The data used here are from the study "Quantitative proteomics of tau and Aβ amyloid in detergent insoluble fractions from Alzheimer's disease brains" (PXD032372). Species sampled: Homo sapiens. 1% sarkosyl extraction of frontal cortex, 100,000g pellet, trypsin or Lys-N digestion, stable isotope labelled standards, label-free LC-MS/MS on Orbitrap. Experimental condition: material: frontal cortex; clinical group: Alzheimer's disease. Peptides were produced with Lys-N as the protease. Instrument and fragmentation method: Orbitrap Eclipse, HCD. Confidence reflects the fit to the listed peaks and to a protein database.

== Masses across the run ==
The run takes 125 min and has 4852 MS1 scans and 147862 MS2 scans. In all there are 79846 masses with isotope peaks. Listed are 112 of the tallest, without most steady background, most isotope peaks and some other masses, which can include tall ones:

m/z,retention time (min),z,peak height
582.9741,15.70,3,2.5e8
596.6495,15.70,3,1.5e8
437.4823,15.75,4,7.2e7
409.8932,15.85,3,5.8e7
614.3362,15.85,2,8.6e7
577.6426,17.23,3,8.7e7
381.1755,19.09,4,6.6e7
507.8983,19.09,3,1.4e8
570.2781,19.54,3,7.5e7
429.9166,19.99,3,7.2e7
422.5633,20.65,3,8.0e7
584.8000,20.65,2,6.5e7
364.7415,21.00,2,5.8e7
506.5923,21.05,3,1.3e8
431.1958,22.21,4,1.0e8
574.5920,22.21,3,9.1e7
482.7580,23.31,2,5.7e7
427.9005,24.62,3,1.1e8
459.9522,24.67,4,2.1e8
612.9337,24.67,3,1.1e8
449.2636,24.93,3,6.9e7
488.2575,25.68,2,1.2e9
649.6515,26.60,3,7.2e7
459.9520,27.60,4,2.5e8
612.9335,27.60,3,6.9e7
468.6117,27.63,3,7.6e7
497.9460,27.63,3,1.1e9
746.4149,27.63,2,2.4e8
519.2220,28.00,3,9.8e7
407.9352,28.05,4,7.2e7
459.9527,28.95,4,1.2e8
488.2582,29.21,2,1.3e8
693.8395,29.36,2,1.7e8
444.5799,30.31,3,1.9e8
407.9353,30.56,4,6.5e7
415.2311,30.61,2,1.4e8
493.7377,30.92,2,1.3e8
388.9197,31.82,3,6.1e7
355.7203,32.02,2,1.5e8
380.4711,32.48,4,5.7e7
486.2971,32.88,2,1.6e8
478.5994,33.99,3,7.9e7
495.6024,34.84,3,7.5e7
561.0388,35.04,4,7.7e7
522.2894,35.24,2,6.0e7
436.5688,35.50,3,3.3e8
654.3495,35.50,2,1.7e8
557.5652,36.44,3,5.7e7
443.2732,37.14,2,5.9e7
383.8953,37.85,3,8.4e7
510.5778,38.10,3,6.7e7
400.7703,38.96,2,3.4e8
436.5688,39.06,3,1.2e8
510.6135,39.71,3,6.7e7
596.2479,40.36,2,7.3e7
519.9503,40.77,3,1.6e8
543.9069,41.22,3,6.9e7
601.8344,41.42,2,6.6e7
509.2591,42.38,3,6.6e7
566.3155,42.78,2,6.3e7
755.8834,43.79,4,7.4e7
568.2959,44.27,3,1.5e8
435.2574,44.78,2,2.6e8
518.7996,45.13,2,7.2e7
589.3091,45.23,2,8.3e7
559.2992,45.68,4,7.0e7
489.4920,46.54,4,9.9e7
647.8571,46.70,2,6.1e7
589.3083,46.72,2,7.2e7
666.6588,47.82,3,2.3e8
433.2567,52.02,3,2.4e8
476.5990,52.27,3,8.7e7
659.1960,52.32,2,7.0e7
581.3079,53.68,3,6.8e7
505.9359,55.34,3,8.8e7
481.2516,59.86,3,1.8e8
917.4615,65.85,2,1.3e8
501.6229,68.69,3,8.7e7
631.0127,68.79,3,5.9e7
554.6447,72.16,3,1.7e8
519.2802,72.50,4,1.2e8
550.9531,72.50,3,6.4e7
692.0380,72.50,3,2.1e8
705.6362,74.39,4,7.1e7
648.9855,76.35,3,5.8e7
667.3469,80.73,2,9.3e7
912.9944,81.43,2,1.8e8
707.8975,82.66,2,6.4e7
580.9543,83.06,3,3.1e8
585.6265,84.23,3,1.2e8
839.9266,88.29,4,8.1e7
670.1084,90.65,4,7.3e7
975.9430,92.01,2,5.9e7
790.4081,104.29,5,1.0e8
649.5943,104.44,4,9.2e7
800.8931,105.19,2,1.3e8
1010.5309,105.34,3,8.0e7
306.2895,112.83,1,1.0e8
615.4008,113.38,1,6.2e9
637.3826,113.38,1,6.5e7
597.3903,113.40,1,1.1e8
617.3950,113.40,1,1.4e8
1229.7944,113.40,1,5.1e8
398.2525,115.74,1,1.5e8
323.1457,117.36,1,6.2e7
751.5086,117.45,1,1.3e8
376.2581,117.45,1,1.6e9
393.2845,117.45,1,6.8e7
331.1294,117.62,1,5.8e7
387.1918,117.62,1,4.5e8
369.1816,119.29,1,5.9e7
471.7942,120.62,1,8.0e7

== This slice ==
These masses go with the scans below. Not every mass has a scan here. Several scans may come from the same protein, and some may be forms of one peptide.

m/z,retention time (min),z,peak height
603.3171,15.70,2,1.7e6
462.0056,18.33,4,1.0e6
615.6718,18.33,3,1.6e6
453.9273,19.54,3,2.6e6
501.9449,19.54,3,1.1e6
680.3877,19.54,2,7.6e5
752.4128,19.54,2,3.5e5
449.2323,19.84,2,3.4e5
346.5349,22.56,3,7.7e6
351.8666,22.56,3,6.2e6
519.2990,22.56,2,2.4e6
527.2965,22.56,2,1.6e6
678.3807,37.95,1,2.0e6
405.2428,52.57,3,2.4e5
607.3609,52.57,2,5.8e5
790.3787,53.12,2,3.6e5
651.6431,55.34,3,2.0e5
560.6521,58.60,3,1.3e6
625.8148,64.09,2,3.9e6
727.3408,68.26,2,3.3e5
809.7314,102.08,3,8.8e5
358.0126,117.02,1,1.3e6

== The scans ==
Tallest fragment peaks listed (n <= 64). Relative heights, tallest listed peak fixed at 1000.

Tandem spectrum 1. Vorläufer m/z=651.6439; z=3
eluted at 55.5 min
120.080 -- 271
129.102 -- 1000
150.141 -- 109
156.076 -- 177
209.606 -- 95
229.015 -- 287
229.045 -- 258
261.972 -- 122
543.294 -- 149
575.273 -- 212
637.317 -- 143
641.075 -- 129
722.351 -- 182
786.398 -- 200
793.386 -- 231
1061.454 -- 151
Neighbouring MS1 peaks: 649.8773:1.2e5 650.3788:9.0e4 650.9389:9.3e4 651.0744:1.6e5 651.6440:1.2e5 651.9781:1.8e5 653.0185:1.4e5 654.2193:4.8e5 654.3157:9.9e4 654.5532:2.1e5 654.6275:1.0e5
Explained peaks:
120.080 → F immonium
543.294 → b5-NH3
575.273 → y6
722.351 → y7
793.386 → y8
1061.454 → b9
Proposed peptides:
* KVFANPEDC[+57.0215]VAFGKGENA, 0.60

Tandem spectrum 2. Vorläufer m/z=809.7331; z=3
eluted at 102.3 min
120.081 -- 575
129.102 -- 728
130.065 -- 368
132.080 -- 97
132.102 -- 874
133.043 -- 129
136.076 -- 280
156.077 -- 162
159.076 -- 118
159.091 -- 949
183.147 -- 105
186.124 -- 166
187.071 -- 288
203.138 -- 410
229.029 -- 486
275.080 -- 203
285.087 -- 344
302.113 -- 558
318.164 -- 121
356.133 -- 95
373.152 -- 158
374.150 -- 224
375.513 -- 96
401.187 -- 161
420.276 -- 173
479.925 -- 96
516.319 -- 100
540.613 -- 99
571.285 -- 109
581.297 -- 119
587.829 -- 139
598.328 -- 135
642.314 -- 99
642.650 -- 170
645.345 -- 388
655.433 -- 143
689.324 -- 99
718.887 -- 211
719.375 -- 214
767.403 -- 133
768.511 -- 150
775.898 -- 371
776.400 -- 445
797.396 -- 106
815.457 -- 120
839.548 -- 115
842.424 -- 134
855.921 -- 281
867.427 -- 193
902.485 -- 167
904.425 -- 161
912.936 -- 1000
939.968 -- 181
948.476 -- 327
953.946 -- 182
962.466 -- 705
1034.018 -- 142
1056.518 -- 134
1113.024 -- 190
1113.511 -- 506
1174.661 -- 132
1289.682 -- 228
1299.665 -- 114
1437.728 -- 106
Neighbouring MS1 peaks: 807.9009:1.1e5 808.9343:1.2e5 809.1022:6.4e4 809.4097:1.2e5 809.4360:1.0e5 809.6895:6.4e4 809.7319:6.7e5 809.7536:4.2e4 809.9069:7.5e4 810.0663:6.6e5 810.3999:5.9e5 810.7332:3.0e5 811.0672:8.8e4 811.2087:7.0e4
Explained peaks:
120.081 → F immonium
132.102 → y1
133.043 → C(cam) immonium
136.076 → Y immonium
159.076 → internal DA-CO
159.091 → W immonium
187.071 → internal DA
203.138 → y2
275.080 → internal NC[+57.0215]
302.113 → internal WD
318.164 → y3
373.152 → internal WDA
374.150 → internal C[+57.0215]NV
420.276 → b8++
587.829 → b11++
645.345 → b12++
655.433 → b6
718.887 → b13++
767.403 → b14-NH3++
768.511 → b7
775.898 → b14++
776.400 → b14++ isotope
839.548 → b8
855.921 → b15++
904.425 → b16-NH3++
912.936 → b16++
953.946 → b17-NH3++
962.466 → b17++
1113.024 → b19++
1174.661 → b11
1289.682 → b12
Proposed peptides:
* KSGRLLLAGYDDFNC[+57.0215]NVWDAL, 0.99

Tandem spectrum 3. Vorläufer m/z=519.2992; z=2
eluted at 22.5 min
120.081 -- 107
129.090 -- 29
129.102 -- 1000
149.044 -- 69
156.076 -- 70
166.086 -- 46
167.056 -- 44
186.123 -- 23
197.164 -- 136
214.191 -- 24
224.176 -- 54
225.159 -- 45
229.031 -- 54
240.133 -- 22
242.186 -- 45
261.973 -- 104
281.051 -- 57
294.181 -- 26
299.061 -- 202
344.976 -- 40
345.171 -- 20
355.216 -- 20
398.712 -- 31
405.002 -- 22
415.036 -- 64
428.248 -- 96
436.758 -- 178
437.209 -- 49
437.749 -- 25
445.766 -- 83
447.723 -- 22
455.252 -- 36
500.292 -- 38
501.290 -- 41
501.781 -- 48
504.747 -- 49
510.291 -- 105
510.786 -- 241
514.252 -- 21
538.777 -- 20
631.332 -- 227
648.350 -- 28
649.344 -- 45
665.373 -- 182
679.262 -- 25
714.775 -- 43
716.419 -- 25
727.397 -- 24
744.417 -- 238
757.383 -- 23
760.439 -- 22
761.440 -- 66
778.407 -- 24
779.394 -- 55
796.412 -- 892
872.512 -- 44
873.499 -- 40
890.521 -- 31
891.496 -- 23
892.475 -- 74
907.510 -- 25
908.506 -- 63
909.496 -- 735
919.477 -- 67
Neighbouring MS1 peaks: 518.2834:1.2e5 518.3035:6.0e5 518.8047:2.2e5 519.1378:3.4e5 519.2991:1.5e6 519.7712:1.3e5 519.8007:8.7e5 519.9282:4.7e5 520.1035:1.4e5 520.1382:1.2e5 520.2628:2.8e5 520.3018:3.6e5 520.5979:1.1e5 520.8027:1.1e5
Explained peaks:
120.081 → F immonium
166.086 → y1
214.191 → a2
224.176 → b2-H2O
225.159 → b2-NH3
242.186 → b2
294.181 → y2
345.171 → internal MGR
355.216 → b3-H2O
398.712 → y7++
428.248 → b8-NH3++
436.758 → b8++
455.252 → y8++
510.291 → precursor-H2O++
510.786 → precursor-NH3++
648.350 → y6-NH3
665.373 → y6
716.419 → a7
727.397 → b7-NH3
744.417 → b7
778.407 → y7-H2O
796.412 → y7
872.512 → b8
892.475 → y8-NH3
909.496 → y8
Proposed peptides:
* KLMGRGTKF, 0.99

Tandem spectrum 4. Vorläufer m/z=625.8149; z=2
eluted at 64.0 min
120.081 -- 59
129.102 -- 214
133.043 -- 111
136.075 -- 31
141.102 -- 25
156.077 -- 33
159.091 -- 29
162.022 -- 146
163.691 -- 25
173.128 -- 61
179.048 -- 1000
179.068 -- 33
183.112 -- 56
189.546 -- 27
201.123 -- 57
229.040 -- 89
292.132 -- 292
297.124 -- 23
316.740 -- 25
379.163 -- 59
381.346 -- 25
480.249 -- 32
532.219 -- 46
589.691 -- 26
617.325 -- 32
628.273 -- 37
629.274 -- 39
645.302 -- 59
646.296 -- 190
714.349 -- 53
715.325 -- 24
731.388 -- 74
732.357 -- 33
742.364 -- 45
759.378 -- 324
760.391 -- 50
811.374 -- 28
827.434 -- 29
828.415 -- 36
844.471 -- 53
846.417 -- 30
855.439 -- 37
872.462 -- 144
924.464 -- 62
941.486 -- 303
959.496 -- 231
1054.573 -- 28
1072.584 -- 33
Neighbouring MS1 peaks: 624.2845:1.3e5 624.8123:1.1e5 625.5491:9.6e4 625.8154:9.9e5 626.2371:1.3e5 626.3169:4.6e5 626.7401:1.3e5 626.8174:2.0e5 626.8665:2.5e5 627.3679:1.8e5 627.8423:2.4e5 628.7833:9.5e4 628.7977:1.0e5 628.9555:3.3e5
Explained peaks:
133.043 → C(cam) immonium
173.128 → internal LS-CO
179.048 → y1
183.112 → internal LS-H2O
201.123 → internal LS
292.132 → y2
379.163 → y3
480.249 → b9++
629.274 → b6-NH3
646.296 → b6
731.388 → a7
742.364 → b7-NH3
759.378 → b7
844.471 → a8
855.439 → b8-NH3
872.462 → b8
941.486 → b9-H2O
959.496 → b9
1054.573 → b10-H2O
1072.584 → b10
Proposed peptides:
* KVC[+57.0215]GSNLLSIC[+57.0215], 0.99

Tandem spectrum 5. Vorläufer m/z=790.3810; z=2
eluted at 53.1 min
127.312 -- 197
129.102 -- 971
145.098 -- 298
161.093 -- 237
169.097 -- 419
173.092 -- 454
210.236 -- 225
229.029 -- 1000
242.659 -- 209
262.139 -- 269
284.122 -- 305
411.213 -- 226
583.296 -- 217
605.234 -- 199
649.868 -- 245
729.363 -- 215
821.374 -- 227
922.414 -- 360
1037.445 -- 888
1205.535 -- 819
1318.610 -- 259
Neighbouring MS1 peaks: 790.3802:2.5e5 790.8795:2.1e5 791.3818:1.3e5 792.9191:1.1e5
Explained peaks:
161.093 → y2
262.139 → y3
284.122 → internal DPA
821.374 → b7
922.414 → b8
1037.445 → b9
1205.535 → b11
1318.610 → b12
Proposed peptides:
* KM[+15.9949]SESLETDPAITAA, 0.90

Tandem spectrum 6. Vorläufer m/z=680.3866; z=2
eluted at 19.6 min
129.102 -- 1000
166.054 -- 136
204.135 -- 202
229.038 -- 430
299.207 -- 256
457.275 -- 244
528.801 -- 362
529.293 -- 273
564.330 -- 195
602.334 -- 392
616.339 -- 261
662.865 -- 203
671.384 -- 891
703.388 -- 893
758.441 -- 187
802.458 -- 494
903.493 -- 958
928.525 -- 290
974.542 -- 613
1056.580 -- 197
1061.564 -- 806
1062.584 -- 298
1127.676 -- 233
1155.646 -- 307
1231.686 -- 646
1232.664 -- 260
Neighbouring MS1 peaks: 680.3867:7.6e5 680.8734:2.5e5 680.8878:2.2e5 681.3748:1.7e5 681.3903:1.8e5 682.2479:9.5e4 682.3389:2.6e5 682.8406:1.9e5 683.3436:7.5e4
Explained peaks:
299.207 → b3
457.275 → b5
602.334 → y6
616.339 → y13++
671.384 → precursor-H2O++
703.388 → y7
758.441 → b8
802.458 → y8
903.493 → y9
974.542 → y10
1061.564 → y11
1231.686 → y13
Proposed peptides:
* KGLSATVTGGQKGR, 0.99

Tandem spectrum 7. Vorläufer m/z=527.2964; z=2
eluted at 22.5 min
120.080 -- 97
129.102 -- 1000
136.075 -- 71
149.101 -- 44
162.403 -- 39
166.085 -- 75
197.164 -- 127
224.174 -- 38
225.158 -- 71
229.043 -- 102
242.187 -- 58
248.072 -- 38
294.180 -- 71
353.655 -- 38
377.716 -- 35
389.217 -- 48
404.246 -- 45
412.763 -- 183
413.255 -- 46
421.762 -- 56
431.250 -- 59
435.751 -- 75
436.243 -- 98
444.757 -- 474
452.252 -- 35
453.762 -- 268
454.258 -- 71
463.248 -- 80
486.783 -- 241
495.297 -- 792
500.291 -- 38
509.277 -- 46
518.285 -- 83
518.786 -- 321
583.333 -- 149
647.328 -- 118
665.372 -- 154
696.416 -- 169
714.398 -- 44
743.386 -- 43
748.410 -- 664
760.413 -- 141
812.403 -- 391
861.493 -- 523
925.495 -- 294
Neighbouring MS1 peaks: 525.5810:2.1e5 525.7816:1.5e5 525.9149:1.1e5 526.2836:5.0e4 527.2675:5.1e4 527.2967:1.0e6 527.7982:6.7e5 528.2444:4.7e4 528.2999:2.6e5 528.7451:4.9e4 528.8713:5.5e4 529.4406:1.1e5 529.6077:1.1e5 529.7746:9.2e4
Against scan 3, the neutral mass is about 15.99 Da heavier. Recurring here: scan 3's b2, y1, y2 and y6. Moved by the same mass, divided by the ion's charge: scan 3's b7 to 760.413, b8++ to 444.757, y7 to 812.403, y8 to 925.495, y8++ to 463.248.
Explained peaks:
120.080 → F immonium
166.085 → y1
224.174 → b2-H2O
225.158 → b2-NH3
242.187 → b2
294.180 → y2
389.217 → b3
431.250 → y8-CH4SO++
435.751 → b8-H2O++
436.243 → b8-NH3++
444.757 → b8++
452.252 → y4
463.248 → y8++
495.297 → precursor-CH4SO++
518.285 → precursor-H2O++
518.786 → precursor-NH3++
665.372 → y6
696.416 → b7-CH4SO
743.386 → b7-NH3
748.410 → y7-CH4SO
760.413 → b7
812.403 → y7
861.493 → y8-CH4SO
925.495 → y8
Proposed peptides:
* KLM[+15.9949]GRGTKF, 0.99

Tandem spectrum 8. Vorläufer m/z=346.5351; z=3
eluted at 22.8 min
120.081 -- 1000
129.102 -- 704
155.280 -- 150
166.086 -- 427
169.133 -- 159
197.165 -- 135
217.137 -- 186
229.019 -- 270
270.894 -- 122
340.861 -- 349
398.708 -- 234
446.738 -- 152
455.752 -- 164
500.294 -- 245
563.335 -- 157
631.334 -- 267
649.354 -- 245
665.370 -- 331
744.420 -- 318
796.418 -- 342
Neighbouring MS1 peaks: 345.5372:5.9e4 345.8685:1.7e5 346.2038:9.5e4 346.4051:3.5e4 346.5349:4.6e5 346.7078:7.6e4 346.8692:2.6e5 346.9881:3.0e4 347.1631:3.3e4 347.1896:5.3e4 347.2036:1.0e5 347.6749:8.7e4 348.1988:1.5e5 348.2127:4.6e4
The same neutral mass as scan 3, at another charge and at about the same time. Shared peaks include that scan's b7, y1, y6, y7 and y7++.
Explained peaks:
120.081 → F immonium
166.086 → y1
340.861 → precursor-NH3+++
398.708 → y7++
446.738 → y8-NH3++
665.370 → y6
744.420 → b7
796.418 → y7
Proposed peptides:
* KLMGRGTKF, 0.99

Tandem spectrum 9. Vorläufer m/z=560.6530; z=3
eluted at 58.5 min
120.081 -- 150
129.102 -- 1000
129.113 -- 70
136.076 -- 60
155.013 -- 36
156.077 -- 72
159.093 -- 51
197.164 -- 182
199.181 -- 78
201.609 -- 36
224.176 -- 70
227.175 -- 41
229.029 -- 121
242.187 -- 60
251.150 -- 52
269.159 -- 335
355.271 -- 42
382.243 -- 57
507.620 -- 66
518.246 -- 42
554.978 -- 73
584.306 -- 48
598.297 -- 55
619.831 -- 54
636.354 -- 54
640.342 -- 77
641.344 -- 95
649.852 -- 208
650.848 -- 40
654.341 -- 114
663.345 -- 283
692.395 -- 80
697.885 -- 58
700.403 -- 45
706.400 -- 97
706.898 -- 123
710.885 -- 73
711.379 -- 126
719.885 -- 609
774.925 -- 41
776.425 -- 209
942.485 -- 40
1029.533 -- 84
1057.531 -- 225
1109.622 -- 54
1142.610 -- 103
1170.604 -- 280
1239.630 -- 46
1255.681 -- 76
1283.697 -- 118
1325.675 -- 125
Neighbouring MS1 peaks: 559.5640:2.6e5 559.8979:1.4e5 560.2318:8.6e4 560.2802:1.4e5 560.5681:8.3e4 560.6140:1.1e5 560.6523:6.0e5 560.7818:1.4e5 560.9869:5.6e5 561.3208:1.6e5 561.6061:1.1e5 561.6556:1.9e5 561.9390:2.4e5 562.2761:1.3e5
Explained peaks:
129.113 → R immonium
199.181 → internal LL-CO
224.176 → b2-H2O
227.175 → internal LL
242.187 → b2
251.150 → y2-H2O
269.159 → y2
355.271 → b3
382.243 → y3
554.978 → precursor-NH3+++
619.831 → y10++
641.344 → b6-NH3
649.852 → b11++
654.341 → y11-H2O++
663.345 → y11++
697.885 → b12-NH3++
706.400 → b12++
706.898 → b12++ isotope
710.885 → y12-H2O++
711.379 → y12-NH3++
719.885 → y12++
774.925 → b13++
776.425 → y13++
1109.622 → y9
1325.675 → y11
Proposed peptides:
* KLLSESNERLQLHL, 0.99

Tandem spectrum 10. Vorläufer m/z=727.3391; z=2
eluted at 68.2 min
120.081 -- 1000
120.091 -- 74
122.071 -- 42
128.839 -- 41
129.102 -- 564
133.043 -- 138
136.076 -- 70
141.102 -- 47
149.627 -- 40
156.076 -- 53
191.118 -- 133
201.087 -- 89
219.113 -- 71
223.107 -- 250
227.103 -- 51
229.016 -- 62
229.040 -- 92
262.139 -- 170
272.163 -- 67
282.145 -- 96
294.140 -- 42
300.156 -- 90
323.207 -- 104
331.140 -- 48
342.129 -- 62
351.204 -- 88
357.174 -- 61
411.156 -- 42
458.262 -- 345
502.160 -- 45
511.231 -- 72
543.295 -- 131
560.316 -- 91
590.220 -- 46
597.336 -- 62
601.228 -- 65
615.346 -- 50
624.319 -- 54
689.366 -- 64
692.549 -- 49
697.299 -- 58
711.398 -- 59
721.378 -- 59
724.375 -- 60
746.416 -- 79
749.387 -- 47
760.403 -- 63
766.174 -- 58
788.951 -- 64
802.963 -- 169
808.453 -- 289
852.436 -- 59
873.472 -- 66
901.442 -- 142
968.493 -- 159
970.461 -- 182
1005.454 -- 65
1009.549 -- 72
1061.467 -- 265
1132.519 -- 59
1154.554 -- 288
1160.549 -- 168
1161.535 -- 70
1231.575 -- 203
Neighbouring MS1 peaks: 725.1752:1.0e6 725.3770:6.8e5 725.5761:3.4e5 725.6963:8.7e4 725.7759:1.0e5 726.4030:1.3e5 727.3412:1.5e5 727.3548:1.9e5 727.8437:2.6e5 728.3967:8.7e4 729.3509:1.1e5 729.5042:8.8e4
Explained peaks:
120.081 → F immonium
133.043 → C(cam) immonium
223.107 → y2
294.140 → y3
331.140 → internal C[+57.0215]VA
342.129 → internal PED
502.160 → internal PEDC[+57.0215]
543.295 → b5-NH3
560.316 → b5
601.228 → internal PEDC[+57.0215]V
901.442 → b8
1061.467 → b9
1160.549 → b10
1231.575 → b11
Proposed peptides:
* KVFANPEDC[+57.0215]VAFG, 0.90

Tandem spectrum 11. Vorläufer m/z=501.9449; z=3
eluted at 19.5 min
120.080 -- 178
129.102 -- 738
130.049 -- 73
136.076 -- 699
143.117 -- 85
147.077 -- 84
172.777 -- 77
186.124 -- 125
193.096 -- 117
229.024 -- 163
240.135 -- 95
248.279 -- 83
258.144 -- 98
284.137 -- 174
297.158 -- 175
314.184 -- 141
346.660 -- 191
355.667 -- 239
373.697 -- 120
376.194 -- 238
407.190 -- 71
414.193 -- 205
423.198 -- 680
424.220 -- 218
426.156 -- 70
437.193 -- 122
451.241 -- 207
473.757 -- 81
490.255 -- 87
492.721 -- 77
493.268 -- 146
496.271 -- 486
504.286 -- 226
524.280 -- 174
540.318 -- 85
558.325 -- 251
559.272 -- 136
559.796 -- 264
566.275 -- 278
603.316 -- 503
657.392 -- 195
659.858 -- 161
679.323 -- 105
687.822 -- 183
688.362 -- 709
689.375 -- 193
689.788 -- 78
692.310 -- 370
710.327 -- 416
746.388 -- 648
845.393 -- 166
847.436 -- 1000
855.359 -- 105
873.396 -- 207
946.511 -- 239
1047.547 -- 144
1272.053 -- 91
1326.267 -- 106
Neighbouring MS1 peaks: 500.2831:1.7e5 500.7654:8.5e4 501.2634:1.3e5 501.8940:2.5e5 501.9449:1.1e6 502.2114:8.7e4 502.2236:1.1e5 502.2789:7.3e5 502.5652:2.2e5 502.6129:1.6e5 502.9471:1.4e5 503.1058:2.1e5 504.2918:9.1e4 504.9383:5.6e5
Against scan 6, this peptide measures about 144.05 Da heavier. The two peak together, so the shorter may have broken off the longer in the ion source. Shifted by that mass, divided by the ion's charge: that scan's y6 to 746.388 (y8 here), y7 to 847.436 (y9 here), y8 to 946.511 (y10 here), y9 to 1047.547 (y11 here), y13++ to 688.362 (y15++ here).
Explained peaks:
186.124 → b2
240.135 → internal GLS-H2O
258.144 → internal GLS
314.184 → internal GQK
373.697 → y8++
376.194 → y4
424.220 → y9++
473.757 → y10++
496.271 → precursor-NH3+++
504.286 → y5
524.280 → y11++
540.318 → b6-H2O
558.325 → b6
559.796 → y12++
603.316 → y13++
657.392 → b7
659.858 → y14++
688.362 → y15++
689.375 → y7
746.388 → y8
847.436 → y9
946.511 → y10
1047.547 → y11
Proposed peptides:
* KGLSATVTGGQKGRGS, 0.99

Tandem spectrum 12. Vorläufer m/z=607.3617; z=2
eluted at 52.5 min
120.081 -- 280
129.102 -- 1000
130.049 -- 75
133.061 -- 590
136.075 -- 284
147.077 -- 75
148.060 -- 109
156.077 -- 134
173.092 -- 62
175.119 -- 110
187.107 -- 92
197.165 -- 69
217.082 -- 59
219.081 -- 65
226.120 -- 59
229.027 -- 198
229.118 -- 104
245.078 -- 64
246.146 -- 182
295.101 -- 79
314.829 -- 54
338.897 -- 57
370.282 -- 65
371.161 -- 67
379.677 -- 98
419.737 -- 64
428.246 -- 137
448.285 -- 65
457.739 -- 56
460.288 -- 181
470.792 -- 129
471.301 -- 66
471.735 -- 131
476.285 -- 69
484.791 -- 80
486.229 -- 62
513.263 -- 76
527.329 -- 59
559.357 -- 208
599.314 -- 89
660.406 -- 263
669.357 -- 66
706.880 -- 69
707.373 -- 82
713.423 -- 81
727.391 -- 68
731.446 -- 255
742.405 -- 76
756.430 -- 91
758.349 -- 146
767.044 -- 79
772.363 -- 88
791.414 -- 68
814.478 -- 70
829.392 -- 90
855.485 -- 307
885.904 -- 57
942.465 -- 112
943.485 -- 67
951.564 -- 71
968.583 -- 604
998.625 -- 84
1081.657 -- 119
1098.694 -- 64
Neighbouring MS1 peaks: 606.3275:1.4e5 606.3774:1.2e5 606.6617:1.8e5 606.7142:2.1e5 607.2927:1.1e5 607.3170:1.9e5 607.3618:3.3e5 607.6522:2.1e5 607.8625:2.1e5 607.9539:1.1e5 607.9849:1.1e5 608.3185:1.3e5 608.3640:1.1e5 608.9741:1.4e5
Explained peaks:
133.061 → y1
229.118 → y2-NH3
246.146 → y2
370.282 → b3
419.737 → b7-NH3++
428.246 → b7++
476.285 → b8-NH3++
484.791 → b8++
742.405 → b6
855.485 → b7
951.564 → b8-NH3
968.583 → b8
1081.657 → b9
Proposed peptides:
* KKLQDELLLN, 0.90

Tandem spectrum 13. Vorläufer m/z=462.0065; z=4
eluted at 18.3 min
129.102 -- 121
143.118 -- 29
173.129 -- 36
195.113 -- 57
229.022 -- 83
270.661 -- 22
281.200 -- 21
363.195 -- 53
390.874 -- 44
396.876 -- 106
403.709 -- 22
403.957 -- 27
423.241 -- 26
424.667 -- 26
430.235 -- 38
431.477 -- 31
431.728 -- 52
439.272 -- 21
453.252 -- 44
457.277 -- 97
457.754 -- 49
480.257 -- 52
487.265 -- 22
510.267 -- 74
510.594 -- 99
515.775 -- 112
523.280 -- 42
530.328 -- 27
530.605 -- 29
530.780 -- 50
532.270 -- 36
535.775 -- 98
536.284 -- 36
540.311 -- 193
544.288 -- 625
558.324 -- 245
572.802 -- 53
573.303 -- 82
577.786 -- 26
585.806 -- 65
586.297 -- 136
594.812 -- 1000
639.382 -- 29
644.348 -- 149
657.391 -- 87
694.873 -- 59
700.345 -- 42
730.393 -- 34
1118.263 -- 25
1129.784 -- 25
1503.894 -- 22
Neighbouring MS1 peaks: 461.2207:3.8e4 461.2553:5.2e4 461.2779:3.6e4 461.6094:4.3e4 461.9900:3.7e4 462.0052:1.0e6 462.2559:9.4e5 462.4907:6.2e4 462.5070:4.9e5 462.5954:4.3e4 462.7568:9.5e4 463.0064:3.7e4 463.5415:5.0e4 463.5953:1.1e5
Compared with scan 11, this peptide measures about 341.18 Da heavier. The peaks in common include that scan's b6 and b7. Moved by the same mass, divided by the ion's charge: that scan's y8++ to 544.288 (y11++ here), y9++ to 594.812 (y12++ here), y10++ to 644.348 (y13++ here), y11++ to 694.873 (y14++ here), y12++ to 730.393 (y15++ here).
Explained peaks:
270.661 → b6-H2O++
281.200 → b3-H2O
363.195 → y11+++
396.876 → y12+++
423.241 → y8++
439.272 → b5-H2O
457.277 → b5
457.754 → precursor-NH3++++
487.265 → y9++
515.775 → y10++
530.328 → a6
535.775 → y11-NH3++
540.311 → b6-H2O
544.288 → y11++
558.324 → b6
585.806 → y12-H2O++
586.297 → y12-NH3++
594.812 → y12++
639.382 → b7-H2O
644.348 → y13++
657.391 → b7
694.873 → y14++
700.345 → y7-NH3
730.393 → y15++
Proposed peptides:
* KGLSATVTGGQKGRGSRGQ, 0.90

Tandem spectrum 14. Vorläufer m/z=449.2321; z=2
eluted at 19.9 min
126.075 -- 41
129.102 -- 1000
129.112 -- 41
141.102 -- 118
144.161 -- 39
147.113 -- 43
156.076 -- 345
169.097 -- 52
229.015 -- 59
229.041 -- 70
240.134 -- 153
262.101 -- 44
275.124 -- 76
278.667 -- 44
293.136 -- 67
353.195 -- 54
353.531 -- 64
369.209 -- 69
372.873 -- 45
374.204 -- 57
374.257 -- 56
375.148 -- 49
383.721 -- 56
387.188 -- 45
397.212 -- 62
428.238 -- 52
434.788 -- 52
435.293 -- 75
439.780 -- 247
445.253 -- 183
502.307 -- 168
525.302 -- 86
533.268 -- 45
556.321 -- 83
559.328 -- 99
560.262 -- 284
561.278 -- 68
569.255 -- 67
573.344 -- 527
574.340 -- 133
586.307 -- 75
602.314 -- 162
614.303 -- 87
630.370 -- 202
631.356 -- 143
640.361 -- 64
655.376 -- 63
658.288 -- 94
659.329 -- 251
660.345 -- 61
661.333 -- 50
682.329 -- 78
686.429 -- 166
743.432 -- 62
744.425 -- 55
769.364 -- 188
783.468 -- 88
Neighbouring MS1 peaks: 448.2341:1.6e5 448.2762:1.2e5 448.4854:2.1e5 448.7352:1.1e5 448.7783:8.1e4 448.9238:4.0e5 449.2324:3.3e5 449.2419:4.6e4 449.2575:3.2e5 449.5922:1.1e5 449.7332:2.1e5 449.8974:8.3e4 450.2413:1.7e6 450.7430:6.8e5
Explained peaks:
156.076 → y1
275.124 → y2-H2O
293.136 → y2
569.255 → y4
682.329 → y5
769.364 → y6
Proposed peptides:
* KSLFEHH, 0.90

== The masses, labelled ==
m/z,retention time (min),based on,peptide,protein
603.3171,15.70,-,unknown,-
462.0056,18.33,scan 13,KGLSATVTGGQKGRGSRGQ,PLP1
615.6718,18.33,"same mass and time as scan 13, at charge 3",KGLSATVTGGQKGRGSRGQ,PLP1
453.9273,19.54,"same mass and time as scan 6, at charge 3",KGLSATVTGGQKGR,PLP1
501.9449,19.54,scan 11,KGLSATVTGGQKGRGS,PLP1
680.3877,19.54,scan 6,KGLSATVTGGQKGR,PLP1
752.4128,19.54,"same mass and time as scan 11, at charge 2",KGLSATVTGGQKGRGS,PLP1
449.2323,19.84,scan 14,KSLFEHH,PPFIA3 (or a close relative)
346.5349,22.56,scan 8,KLMGRGTKF,PLP1
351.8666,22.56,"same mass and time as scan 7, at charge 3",KLM[+15.9949]GRGTKF,PLP1
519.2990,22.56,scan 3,KLMGRGTKF,PLP1
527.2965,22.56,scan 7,KLM[+15.9949]GRGTKF,PLP1
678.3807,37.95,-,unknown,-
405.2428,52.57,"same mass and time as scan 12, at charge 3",KKLQDELLLN,PPFIA3
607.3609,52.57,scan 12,KKLQDELLLN,PPFIA3
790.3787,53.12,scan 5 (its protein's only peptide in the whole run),KM[+15.9949]SESLETDPAITAA,RAB3C (rests on one peptide)
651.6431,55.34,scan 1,KVFANPEDC[+57.0215]VAFGKGENA (uncertain),"MGST1, if the peptide is right"
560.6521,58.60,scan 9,KLLSESNERLQLHL,PPFIA3 (or a close relative)
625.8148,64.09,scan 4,KVC[+57.0215]GSNLLSIC[+57.0215],PLP1
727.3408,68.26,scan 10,KVFANPEDC[+57.0215]VAFG,MGST1
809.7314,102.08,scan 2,KSGRLLLAGYDDFNC[+57.0215]NVWDAL,GNB1
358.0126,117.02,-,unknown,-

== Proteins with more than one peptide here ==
- Scans 3, 4, 6, 7, 8, 11 and 13: 5 peptides of Myelin proteolipid protein (PLP1, P60201). These scans cover residues 111-129, 218-228 and 269-277 of its 277 residues.
- Scans 9, 12 and 14: 3 peptides of Liprin-alpha-3 (PPFIA3, O75145). These scans cover residues 157-163, 436-449 and 470-479 of its 1194 residues. 2 of the peptides could also come from a close relative.